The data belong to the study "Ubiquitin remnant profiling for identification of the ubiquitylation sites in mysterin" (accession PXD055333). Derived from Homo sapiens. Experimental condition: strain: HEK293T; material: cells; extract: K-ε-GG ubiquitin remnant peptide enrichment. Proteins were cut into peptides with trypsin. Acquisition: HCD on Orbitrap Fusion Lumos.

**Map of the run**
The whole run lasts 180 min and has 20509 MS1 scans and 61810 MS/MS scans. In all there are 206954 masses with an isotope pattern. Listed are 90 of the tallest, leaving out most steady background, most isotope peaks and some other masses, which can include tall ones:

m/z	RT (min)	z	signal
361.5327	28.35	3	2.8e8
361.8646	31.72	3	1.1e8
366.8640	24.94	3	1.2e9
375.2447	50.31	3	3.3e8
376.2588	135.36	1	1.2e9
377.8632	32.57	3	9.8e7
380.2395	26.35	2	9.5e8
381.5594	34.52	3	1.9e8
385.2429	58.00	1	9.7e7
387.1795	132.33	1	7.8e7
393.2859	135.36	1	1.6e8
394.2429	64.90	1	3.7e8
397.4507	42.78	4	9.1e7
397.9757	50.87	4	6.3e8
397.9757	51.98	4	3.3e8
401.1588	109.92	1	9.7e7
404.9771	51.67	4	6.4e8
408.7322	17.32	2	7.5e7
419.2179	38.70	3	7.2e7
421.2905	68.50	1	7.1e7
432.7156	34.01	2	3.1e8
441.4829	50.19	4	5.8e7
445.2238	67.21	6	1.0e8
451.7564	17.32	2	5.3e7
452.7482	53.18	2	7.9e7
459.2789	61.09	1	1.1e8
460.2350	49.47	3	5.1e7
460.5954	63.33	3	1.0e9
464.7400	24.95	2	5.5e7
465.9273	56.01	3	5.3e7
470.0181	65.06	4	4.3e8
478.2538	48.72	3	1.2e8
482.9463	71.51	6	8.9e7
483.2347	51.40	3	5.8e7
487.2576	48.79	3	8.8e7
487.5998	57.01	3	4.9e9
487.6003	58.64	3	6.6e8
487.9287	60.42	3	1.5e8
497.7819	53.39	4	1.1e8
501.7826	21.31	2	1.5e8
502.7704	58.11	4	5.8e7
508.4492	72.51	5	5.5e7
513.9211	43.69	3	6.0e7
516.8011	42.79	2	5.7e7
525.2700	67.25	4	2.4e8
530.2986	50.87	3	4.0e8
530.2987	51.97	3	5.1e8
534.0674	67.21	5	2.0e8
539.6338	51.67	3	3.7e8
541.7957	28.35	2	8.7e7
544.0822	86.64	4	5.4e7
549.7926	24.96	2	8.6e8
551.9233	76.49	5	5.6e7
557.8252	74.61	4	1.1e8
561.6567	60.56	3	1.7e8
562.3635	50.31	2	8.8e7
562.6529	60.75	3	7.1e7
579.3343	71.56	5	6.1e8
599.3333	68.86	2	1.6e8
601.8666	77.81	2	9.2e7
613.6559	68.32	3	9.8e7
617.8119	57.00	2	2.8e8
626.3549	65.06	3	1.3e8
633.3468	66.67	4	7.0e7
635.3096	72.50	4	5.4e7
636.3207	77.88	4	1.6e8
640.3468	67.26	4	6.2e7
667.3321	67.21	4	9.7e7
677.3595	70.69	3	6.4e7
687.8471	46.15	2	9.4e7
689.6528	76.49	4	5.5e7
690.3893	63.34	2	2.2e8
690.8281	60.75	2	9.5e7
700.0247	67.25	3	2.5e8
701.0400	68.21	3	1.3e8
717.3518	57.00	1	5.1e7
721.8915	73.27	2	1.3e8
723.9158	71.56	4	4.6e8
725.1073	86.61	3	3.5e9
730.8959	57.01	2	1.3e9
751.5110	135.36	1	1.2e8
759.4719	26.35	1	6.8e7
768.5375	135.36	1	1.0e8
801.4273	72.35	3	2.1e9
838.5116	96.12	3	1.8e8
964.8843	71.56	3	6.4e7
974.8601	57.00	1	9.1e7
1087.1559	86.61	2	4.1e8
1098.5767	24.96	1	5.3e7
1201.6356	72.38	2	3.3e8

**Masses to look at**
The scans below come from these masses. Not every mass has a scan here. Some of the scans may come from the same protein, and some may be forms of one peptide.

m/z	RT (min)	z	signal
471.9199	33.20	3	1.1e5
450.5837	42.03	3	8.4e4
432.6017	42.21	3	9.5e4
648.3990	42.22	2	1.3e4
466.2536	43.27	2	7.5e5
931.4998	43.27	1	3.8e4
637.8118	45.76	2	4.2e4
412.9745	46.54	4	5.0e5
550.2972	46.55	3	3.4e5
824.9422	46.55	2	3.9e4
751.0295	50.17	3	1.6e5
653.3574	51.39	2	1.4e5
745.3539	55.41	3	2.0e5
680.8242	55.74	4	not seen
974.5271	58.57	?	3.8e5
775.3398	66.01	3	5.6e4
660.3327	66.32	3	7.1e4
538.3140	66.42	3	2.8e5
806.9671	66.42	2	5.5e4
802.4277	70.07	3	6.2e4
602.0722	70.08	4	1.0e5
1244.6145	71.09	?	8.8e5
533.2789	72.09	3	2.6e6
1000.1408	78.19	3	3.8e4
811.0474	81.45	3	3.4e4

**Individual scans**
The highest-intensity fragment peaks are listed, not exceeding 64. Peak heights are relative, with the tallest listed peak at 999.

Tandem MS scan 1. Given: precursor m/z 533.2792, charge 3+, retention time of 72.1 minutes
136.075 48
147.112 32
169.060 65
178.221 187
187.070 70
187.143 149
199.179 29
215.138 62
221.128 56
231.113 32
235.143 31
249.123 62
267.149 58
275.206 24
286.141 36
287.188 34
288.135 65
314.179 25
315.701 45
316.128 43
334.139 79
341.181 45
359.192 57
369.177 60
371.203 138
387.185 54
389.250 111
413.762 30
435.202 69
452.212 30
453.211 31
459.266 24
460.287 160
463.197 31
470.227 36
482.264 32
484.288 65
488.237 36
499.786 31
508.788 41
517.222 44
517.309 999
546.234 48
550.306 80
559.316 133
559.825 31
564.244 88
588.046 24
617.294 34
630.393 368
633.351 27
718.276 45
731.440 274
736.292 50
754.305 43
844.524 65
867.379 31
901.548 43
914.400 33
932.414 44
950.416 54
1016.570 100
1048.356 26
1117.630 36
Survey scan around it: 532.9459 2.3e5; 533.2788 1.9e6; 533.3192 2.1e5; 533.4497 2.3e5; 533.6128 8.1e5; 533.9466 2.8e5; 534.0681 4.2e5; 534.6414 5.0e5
Rank 1: LFKQEKK[+114.0429]M[+15.9949]QC[+57.0215]K
Posterior probability: 0.25
Alternatives: LFKQEK[+114.0429]KM[+15.9949]QC[+57.0215]K, probability 0.15
Localization is not certain.
From: Interleukin-1 receptor-associated kinase 3 (IRAK3, Q9Y616), if the peptide is right
Explained peaks, assuming the first: 147.11 = y1; 389.25 = b3; 435.20 = y3; 499.79 = b7-H2O++; 508.79 = b7++; 517.31 = b4; 1016.57 = b7

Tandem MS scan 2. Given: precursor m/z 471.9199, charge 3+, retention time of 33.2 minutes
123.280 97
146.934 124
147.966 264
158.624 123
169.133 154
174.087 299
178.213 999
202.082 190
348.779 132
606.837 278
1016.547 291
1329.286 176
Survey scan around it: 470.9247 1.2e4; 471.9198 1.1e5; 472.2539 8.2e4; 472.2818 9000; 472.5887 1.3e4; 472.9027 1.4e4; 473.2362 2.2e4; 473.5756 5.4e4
Rank 1: NSPVNTK[+114.0429]NQAVK
Posterior probability: 0.45
Alternatives: NSPVNTKNQAVK[+114.0429], probability 0.10
Localization is not certain.
From: Actin-related protein 2/3 complex subunit 5-like protein (ARPC5L, Q9BPX5), if the peptide is right
Explained peaks, assuming the first: 174.09 = a2; 202.08 = b2; 606.84 = y10++; 1016.55 = y8

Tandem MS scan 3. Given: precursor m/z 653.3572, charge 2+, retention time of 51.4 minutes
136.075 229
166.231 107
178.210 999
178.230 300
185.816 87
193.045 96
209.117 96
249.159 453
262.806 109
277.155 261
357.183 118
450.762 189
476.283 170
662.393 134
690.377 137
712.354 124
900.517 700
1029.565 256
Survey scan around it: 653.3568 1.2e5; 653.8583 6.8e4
Rank 1: IYEPLDVK[+114.0429]SK
Posterior probability: 0.75
Alternatives: IYEPLDVKSK[+114.0429], probability 0.15
Localization is not certain.
From: Cytosolic phospholipase A2 (PLA2G4A, P47712)
Explained peaks, assuming the first: 136.08 = immonium Y; 249.16 = a2; 277.16 = b2; 450.76 = y7++; 476.28 = y3; 690.38 = y5; 900.52 = y7; 1029.57 = y8

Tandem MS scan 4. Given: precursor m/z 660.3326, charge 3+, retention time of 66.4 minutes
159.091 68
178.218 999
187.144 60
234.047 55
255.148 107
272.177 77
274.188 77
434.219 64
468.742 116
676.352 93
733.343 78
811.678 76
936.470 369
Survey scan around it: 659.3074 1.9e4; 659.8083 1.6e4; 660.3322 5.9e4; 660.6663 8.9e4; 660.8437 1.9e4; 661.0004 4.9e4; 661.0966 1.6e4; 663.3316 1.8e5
Rank 1: WLTIQSGEQPYK[+114.0429]MAGR
Posterior probability: 0.90
From: NADH dehydrogenase [ubiquinone] iron-sulfur protein 5 (NDUFS5, O43920)
Explained peaks: 159.09 = immonium W; 272.18 = a2; 434.22 = y4; 468.74 = y7++; 676.35 = y5; 733.34 = y12++; 936.47 = y7

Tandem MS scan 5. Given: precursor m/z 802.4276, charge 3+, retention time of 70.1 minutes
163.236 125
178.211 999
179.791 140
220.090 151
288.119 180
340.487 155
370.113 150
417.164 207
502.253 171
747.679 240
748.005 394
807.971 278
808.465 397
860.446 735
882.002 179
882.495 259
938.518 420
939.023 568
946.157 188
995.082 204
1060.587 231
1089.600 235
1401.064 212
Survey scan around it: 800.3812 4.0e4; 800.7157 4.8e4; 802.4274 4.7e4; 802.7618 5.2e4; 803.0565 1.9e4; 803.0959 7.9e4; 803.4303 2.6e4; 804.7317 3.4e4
Rank 1: TGEEINFGK[+114.0429]LITKPSEGTTLR
Posterior probability: 0.85
Alternatives: TGEEINFGKLITK[+114.0429]PSEGTTLR, probability 0.05
Localization is not certain.
From: Double-strand break repair protein MRE11 (MRE11, P49959)
Explained peaks, assuming the first: 288.12 = b3; 417.16 = b4; 807.97 = y14++; 808.47 = y14++ M+1; 860.45 = y8; 938.52 = y16++; 939.02 = y16++ M+1; 1089.60 = y10

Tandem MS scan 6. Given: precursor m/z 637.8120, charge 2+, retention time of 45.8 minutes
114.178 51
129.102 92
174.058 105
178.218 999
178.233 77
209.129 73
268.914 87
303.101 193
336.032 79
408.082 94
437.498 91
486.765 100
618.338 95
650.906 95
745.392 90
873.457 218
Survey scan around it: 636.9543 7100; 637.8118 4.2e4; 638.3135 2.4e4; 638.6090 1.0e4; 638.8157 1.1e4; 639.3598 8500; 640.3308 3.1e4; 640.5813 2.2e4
Rank 1: [+42.0106]-MEVQK[+114.0429]EAQR
Posterior probability: 0.99
From: Immediate early response gene 2 protein (IER2, Q9BTL4)
Explained peaks: 174.06 = b1; 303.10 = b2; 486.77 = y7++; 745.39 = y5; 873.46 = y6

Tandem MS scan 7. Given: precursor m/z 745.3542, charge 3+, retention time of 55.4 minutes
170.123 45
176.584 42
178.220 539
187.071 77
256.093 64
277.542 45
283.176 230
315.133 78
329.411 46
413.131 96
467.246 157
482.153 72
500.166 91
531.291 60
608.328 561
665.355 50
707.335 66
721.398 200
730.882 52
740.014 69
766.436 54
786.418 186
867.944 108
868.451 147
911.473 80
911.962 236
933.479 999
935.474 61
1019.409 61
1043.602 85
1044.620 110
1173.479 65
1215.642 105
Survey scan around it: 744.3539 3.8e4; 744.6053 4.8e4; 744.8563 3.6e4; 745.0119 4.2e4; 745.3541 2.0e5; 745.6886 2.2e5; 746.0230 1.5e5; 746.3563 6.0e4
Rank 1: [-17.0265]-QDGESYK[+114.0429]NPGKPDGVNYIR
Posterior probability: 0.90
From: Junctional adhesion molecule C (JAM3, Q9BX67)
Explained peaks: 187.07 = GE internal; 256.09 = a3; 283.18 = PGK internal; 413.13 = b4; 467.25 = y8++; 482.15 = b5-H2O; 500.17 = b5; 531.29 = y9++; 608.33 = y11++; 665.36 = y12++; 721.40 = y6; 786.42 = y13++; 867.94 = y14++; 868.45 = y14++ M+1; 911.47 = y15++; 933.48 = y8; 1019.41 = b8; 1173.48 = b10; 1215.64 = y11

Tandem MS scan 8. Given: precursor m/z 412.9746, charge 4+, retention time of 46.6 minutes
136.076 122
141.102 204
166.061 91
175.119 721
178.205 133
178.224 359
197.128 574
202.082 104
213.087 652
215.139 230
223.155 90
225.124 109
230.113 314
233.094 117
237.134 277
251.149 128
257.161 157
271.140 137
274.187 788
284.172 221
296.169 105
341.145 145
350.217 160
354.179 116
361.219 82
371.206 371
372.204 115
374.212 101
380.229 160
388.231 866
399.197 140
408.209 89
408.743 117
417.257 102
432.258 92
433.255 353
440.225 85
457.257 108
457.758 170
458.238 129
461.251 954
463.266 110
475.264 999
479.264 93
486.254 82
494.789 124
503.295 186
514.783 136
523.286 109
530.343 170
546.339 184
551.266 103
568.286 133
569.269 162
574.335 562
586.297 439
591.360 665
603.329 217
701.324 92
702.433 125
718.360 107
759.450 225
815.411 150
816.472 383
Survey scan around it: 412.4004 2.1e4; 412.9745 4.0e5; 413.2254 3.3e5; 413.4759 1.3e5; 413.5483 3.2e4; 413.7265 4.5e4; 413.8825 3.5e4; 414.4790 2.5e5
Rank 1: ELVHIK[+114.0429]PDQSNVR
Posterior probability: 0.99
From: Solute carrier family 12 member 4 (SLC12A4, Q9UP95)
Explained peaks: 175.12 = y1; 202.08 = SN internal; 213.09 = PD internal; 215.14 = a2; 225.12 = b2-H2O; 237.13 = VH internal; 257.16 = y2-NH3; 274.19 = y2; 341.15 = PDQ internal; 371.21 = y3-NH3; 388.23 = y3; 399.20 = y7-H2O++; 408.21 = y7++; 408.74 = b6-H2O++; 457.26 = y4-H2O; 457.76 = b7-NH3++; 458.24 = y4-NH3; 461.25 = b4-H2O; 475.26 = y4; 479.26 = b4; 514.78 = b8-H2O++; 574.34 = b5-H2O; 586.30 = y5-NH3; 603.33 = y5; 701.32 = y6-NH3; 718.36 = y6; 815.41 = y7; 816.47 = b6-H2O

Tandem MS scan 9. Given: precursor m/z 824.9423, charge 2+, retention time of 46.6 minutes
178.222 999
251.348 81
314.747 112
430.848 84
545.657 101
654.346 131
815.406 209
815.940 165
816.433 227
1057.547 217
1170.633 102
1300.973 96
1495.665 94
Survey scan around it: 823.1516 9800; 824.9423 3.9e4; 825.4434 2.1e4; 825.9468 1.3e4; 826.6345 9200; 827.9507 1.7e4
Rank 1: ELVHIK[+114.0429]PDQSNVR
Posterior probability: 0.90
From: Solute carrier family 12 member 4 (SLC12A4, Q9UP95)
Explained peaks: 654.35 = y10++; 815.41 = y7; 815.94 = p-H2O++; 816.43 = p-NH3++; 1057.55 = y8; 1170.63 = y9

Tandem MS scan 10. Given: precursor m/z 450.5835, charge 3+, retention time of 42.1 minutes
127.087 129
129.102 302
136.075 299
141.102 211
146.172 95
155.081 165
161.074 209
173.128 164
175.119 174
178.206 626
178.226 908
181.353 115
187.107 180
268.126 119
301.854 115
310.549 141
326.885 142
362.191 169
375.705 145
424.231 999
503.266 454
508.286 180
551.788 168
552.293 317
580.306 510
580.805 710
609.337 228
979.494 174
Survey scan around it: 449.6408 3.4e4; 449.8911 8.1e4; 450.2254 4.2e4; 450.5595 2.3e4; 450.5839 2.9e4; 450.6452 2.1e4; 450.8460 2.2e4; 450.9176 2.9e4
Rank 1: KK[+114.0429]PC[+57.0215]ITYGLR
Posterior probability: 0.60
Alternatives: K[+114.0429]KPC[+57.0215]ITYGLR, probability 0.40
Localization is not certain.
From: Cytosolic non-specific dipeptidase (CNDP2, Q96KP4)
Explained peaks, assuming the first: 136.08 = immonium Y; 175.12 = y1; 503.27 = b7++; 508.29 = y4; 609.34 = y5; 979.49 = y8

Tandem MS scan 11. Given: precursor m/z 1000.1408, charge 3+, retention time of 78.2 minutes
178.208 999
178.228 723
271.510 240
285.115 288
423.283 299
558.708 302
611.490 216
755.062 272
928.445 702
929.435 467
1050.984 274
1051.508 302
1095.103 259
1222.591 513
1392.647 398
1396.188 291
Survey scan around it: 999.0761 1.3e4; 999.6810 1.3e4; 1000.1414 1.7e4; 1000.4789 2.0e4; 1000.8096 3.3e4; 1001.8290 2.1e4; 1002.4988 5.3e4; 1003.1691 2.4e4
Rank 1: GFIFSKSMNESMK[+114.0429]NQKEFM[+15.9949]LMNAR
Posterior probability: 0.25
Alternatives: GFIFSKSMNESMK[+114.0429]NQKEFMLM[+15.9949]NAR, probability 0.15; GFIFSKSMNESM[+15.9949]K[+114.0429]NQKEFMLMNAR, probability 0.10; GFIFSKSMNESMKNQK[+114.0429]EFM[+15.9949]LMNAR, probability 0.10
Localization is not certain.
From: Plasminogen receptor (KT) (PLGRKT, Q9HBL7), if the peptide is right
Explained peaks, assuming the first: 929.44 = y14++; 1050.98 = b17++

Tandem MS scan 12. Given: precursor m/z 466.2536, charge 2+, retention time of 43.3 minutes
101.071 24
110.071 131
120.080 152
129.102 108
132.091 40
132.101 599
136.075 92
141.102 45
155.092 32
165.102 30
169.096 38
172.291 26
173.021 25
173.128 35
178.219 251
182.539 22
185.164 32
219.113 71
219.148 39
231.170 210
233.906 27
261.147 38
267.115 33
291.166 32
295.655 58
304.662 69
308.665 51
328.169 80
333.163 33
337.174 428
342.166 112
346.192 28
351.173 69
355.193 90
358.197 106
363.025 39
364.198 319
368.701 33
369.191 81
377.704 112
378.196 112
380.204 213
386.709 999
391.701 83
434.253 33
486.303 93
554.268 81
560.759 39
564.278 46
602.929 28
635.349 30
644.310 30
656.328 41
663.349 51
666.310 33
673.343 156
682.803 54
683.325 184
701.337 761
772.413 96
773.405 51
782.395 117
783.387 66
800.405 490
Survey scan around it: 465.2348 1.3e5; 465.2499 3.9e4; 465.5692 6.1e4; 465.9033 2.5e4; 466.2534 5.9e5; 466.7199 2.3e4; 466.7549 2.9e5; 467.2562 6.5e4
Rank 1: HK[+114.0429]SSFVI
Posterior probability: 0.95
From: Junctional adhesion molecule C (JAM3, Q9BX67)
Explained peaks: 110.07 = immonium H; 120.08 = immonium F; 132.10 = y1; 231.17 = y2; 342.17 = b5-H2O++; 351.17 = b5++; 380.20 = b2; 391.70 = b6-H2O++; 554.27 = b4; 564.28 = K[+114.0429]SSF internal; 673.34 = a5; 683.33 = b5-H2O; 701.34 = b5; 772.41 = a6; 782.40 = b6-H2O; 800.41 = b6

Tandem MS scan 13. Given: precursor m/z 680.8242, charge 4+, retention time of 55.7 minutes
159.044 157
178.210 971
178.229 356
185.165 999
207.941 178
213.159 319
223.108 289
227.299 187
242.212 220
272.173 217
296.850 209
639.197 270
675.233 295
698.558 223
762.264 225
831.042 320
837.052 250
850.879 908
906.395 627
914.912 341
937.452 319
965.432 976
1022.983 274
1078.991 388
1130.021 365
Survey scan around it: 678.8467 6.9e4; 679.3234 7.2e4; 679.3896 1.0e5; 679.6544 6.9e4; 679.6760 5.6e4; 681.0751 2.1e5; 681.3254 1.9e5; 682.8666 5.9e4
Rank 1: LVSYTNLTQGAK[+114.0429]EHEEAESGEGTR
Posterior probability: 0.90
From: Solute carrier family 12 member 4 (SLC12A4, Q9UP95)
Explained peaks: 185.17 = a2; 213.16 = b2; 223.11 = y4-NH3++; 850.88 = y15++; 906.40 = y16-NH3++; 914.91 = y16++; 965.43 = y17++; 1078.99 = y19++; 1130.02 = b20++

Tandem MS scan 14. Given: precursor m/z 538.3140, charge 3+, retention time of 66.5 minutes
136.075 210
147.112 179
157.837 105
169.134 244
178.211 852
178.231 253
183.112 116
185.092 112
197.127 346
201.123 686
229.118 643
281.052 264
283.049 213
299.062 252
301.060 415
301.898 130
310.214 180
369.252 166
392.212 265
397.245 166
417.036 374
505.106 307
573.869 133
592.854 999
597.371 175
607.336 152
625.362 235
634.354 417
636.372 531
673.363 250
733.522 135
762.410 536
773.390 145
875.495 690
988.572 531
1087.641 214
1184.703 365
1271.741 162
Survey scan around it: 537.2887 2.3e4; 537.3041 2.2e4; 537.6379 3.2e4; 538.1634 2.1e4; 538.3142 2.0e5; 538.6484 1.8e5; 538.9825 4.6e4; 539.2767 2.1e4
Rank 1: IDISPVLLQK[+114.0429]GSTK
Posterior probability: 0.99
From: Double-strand break repair protein MRE11 (MRE11, P49959)
Explained peaks: 147.11 = y1; 169.13 = PV-CO internal; 185.09 = SP internal; 197.13 = PV internal; 201.12 = a2; 229.12 = b2; 310.21 = PVL internal; 392.21 = y4; 397.25 = ISPV internal; 592.85 = y10++; 597.37 = LLQK[+114.0429] internal; 607.34 = b6-H2O; 625.36 = b6; 634.35 = y5; 636.37 = y11++; 762.41 = y6; 875.50 = y7; 988.57 = y8; 1087.64 = y9; 1184.70 = y10; 1271.74 = y11

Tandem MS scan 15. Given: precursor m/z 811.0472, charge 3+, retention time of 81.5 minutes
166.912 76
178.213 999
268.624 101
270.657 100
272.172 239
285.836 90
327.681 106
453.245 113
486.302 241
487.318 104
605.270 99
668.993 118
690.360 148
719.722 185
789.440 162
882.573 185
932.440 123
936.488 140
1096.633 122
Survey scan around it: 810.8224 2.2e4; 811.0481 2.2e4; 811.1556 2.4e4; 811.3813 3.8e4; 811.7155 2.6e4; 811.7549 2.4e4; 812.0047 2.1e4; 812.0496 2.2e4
Rank 1: AEKEC[+57.0215]K[+114.0429]IEYDDFVEC[+57.0215]LLR
Posterior probability: 0.30
Alternatives: AEK[+114.0429]EC[+57.0215]KIEYDDFVEC[+57.0215]LLR, probability 0.30
Localization is not certain.
From: NADH dehydrogenase [ubiquinone] iron-sulfur protein 5 (NDUFS5, O43920), if the peptide is right
Explained peaks, assuming the first: 690.36 = y5; 789.44 = y6; 936.49 = y7

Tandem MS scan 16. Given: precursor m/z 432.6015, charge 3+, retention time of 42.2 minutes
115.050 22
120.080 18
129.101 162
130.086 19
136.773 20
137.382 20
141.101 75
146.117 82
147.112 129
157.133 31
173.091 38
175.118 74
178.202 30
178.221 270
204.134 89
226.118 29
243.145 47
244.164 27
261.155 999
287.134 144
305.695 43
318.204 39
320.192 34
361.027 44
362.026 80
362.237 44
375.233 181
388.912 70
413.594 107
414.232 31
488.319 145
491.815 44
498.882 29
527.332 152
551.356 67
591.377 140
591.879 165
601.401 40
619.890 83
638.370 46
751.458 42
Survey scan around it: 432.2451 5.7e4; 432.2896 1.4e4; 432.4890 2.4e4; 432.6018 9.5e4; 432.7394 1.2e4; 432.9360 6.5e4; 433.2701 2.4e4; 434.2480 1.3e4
Rank 1: K[+114.0429]ARPQLILSR
Posterior probability: 0.99
From: Polynucleotide 5'-hydroxyl-kinase NOL9 (NOL9, Q5SY16)
Explained peaks: 175.12 = y1; 375.23 = y3; 488.32 = y4; 491.82 = y8++; 527.33 = y9++; 601.40 = y5

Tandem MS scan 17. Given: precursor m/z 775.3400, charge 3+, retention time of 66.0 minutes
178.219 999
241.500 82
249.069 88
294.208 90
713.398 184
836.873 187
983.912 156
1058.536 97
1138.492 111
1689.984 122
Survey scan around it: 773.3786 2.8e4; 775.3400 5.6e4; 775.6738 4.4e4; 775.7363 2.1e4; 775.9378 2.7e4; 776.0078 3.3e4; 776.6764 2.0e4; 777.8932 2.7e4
Rank 1: DK[+114.0429]YMTETWDPSHAPDNFR
Posterior probability: 0.60
From: Solute carrier family 12 member 4 (SLC12A4, Q9UP95), if the peptide is right
Explained peaks: 836.87 = y14++; 983.91 = y16++; 1138.49 = y10-NH3

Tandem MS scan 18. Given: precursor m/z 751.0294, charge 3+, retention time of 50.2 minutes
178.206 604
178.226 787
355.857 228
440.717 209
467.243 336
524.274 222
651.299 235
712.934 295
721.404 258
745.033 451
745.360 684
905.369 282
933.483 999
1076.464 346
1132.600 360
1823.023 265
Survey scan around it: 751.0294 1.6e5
Against scan 7, this peptide measures about 17.03 Da heavier. Recurring here: scan 7's y6, y8 and y8++.
Rank 1: QDGESYKNPGK[+114.0429]PDGVNYIR
Posterior probability: 0.60
From: Junctional adhesion molecule C (JAM3, Q9BX67), if the peptide is right
Explained peaks: 467.24 = y8++; 651.30 = b11-NH3++; 721.40 = y6; 745.03 = p-H2O+++; 745.36 = p-NH3+++; 905.37 = b8-NH3; 933.48 = y8; 1076.46 = b10

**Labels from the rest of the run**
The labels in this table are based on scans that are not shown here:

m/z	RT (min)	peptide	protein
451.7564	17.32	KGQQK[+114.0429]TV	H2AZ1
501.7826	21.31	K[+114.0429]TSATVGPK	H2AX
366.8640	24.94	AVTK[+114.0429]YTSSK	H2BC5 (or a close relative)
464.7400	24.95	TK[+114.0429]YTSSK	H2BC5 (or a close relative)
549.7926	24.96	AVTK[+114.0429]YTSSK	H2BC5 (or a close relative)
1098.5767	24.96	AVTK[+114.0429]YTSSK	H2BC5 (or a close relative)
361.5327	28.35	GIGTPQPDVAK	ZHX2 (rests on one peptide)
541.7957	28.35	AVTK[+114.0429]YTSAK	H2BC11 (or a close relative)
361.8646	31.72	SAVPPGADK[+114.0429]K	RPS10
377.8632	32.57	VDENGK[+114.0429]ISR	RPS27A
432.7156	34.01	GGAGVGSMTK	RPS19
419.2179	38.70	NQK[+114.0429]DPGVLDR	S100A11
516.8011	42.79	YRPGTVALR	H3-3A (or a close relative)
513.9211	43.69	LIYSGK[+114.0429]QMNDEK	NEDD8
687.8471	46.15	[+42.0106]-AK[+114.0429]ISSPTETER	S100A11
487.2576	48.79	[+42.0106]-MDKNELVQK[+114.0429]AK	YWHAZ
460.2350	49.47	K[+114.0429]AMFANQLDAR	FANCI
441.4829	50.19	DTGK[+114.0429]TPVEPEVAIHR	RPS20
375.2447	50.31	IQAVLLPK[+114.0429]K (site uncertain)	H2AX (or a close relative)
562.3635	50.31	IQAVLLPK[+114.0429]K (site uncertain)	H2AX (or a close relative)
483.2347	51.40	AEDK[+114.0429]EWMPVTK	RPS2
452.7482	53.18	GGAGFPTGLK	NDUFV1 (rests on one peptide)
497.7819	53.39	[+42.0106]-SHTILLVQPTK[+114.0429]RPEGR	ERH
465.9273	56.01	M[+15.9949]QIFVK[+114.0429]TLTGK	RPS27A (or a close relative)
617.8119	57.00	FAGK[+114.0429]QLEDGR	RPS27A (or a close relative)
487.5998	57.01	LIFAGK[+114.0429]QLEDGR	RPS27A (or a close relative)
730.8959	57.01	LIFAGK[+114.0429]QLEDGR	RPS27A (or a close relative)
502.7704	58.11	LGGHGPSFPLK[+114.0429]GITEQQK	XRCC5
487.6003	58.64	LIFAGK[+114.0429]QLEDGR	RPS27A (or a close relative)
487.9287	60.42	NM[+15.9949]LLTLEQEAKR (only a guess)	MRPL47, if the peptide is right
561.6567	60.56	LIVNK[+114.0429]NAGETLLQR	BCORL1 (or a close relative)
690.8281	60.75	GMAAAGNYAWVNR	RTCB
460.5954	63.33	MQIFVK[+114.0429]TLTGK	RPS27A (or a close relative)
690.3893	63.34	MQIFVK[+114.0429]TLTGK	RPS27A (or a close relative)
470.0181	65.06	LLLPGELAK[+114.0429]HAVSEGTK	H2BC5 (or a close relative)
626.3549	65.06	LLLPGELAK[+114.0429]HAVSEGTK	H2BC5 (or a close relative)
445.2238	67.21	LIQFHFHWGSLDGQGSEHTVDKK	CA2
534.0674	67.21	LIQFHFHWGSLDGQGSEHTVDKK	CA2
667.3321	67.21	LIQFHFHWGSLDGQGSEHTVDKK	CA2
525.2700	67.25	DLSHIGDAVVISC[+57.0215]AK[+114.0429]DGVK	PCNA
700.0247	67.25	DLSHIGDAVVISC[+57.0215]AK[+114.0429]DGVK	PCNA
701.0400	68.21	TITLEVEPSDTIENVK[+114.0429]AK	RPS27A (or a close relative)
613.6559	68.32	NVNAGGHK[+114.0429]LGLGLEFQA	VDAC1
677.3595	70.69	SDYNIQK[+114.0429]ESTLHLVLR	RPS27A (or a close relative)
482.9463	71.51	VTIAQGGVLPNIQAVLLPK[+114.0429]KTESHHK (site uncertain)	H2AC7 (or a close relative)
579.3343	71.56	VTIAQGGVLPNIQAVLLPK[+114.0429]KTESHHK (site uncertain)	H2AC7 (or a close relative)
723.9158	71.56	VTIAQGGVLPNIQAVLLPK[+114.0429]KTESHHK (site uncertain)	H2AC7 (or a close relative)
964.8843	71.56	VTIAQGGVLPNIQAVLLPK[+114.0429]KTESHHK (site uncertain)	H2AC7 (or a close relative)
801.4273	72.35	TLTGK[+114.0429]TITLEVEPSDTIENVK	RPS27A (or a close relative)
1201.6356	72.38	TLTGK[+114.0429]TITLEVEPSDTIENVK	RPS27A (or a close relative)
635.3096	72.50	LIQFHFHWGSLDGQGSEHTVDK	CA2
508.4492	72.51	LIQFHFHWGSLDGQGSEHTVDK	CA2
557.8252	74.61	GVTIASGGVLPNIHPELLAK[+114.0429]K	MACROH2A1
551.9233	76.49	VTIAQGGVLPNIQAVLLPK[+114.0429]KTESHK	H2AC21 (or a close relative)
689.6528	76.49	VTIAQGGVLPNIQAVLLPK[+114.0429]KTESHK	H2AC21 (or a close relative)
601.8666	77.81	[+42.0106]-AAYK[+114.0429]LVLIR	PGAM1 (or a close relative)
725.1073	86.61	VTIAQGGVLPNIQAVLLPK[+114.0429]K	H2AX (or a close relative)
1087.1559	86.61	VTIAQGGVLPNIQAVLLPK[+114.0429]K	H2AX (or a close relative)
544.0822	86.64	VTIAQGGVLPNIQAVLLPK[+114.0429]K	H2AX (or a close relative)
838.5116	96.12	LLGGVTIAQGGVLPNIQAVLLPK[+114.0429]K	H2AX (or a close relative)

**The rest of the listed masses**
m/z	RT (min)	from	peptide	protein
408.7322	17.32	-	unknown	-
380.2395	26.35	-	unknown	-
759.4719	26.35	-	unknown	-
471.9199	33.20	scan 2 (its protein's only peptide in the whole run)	NSPVNTK[+114.0429]NQAVK (only a guess)	ARPC5L, if the peptide is right (rests on one peptide)
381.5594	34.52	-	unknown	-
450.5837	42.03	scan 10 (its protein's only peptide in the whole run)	KK[+114.0429]PC[+57.0215]ITYGLR (site uncertain)	CNDP2 (rests on one peptide)
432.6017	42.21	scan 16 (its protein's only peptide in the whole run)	K[+114.0429]ARPQLILSR	NOL9 (rests on one peptide)
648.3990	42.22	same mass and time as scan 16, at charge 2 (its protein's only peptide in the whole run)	K[+114.0429]ARPQLILSR	NOL9 (rests on one peptide)
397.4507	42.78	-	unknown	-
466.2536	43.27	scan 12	HK[+114.0429]SSFVI	JAM3
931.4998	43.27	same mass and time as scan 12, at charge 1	HK[+114.0429]SSFVI	JAM3
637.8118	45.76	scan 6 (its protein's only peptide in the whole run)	[+42.0106]-MEVQK[+114.0429]EAQR	IER2 (rests on one peptide)
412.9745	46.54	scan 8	ELVHIK[+114.0429]PDQSNVR	SLC12A4
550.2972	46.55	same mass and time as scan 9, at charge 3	ELVHIK[+114.0429]PDQSNVR	SLC12A4
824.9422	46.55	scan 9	ELVHIK[+114.0429]PDQSNVR	SLC12A4
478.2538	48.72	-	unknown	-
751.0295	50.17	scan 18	QDGESYKNPGK[+114.0429]PDGVNYIR (uncertain)	JAM3, if the peptide is right
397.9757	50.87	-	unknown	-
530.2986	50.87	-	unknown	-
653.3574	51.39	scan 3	IYEPLDVK[+114.0429]SK (site uncertain)	PLA2G4A
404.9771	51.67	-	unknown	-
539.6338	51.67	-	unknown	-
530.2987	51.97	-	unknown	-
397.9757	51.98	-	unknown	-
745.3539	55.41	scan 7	[-17.0265]-QDGESYK[+114.0429]NPGKPDGVNYIR	JAM3
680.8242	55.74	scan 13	LVSYTNLTQGAK[+114.0429]EHEEAESGEGTR	SLC12A4
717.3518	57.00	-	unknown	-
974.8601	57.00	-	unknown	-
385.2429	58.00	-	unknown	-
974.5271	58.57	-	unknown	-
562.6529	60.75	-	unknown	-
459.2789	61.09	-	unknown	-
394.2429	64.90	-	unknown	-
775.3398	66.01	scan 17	DK[+114.0429]YMTETWDPSHAPDNFR (uncertain)	SLC12A4, if the peptide is right
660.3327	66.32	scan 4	WLTIQSGEQPYK[+114.0429]MAGR	NDUFS5
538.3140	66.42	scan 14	IDISPVLLQK[+114.0429]GSTK	MRE11
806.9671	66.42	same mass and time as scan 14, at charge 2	IDISPVLLQK[+114.0429]GSTK	MRE11
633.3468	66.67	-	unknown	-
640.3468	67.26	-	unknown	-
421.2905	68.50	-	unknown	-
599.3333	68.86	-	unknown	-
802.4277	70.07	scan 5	TGEEINFGK[+114.0429]LITKPSEGTTLR (site uncertain)	MRE11
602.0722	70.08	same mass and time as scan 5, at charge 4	TGEEINFGK[+114.0429]LITKPSEGTTLR (site uncertain)	MRE11
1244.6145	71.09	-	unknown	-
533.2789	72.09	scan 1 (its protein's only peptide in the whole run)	LFKQEKK[+114.0429]M[+15.9949]QC[+57.0215]K (only a guess)	IRAK3, if the peptide is right (rests on one peptide)
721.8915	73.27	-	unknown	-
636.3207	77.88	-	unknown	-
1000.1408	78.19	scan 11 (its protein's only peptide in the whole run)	GFIFSKSMNESMK[+114.0429]NQKEFM[+15.9949]LMNAR (only a guess)	PLGRKT, if the peptide is right (rests on one peptide)
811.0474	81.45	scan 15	AEKEC[+57.0215]K[+114.0429]IEYDDFVEC[+57.0215]LLR (only a guess)	NDUFS5, if the peptide is right
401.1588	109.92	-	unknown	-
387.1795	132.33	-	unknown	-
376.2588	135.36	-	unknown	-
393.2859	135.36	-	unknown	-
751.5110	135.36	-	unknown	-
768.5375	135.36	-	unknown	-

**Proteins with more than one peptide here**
- Scans 5 and 14: 2 peptides of Double-strand break repair protein MRE11 (MRE11, P49959). These scans cover residues 162-175 and 408-428 of its 708 residues.
- Scans 7 and 12: 2 peptides of Junctional adhesion molecule C (JAM3, Q9BX67). These scans cover residues 277-295 and 304-310 of its 310 residues. Scan 18 may belong here too.
- Scans 8, 9 and 13: 2 peptides of Solute carrier family 12 member 4 (SLC12A4, Q9UP95). These scans cover residues 86-109 and 1005-1017 of its 1085 residues. Scan 17 may belong here too.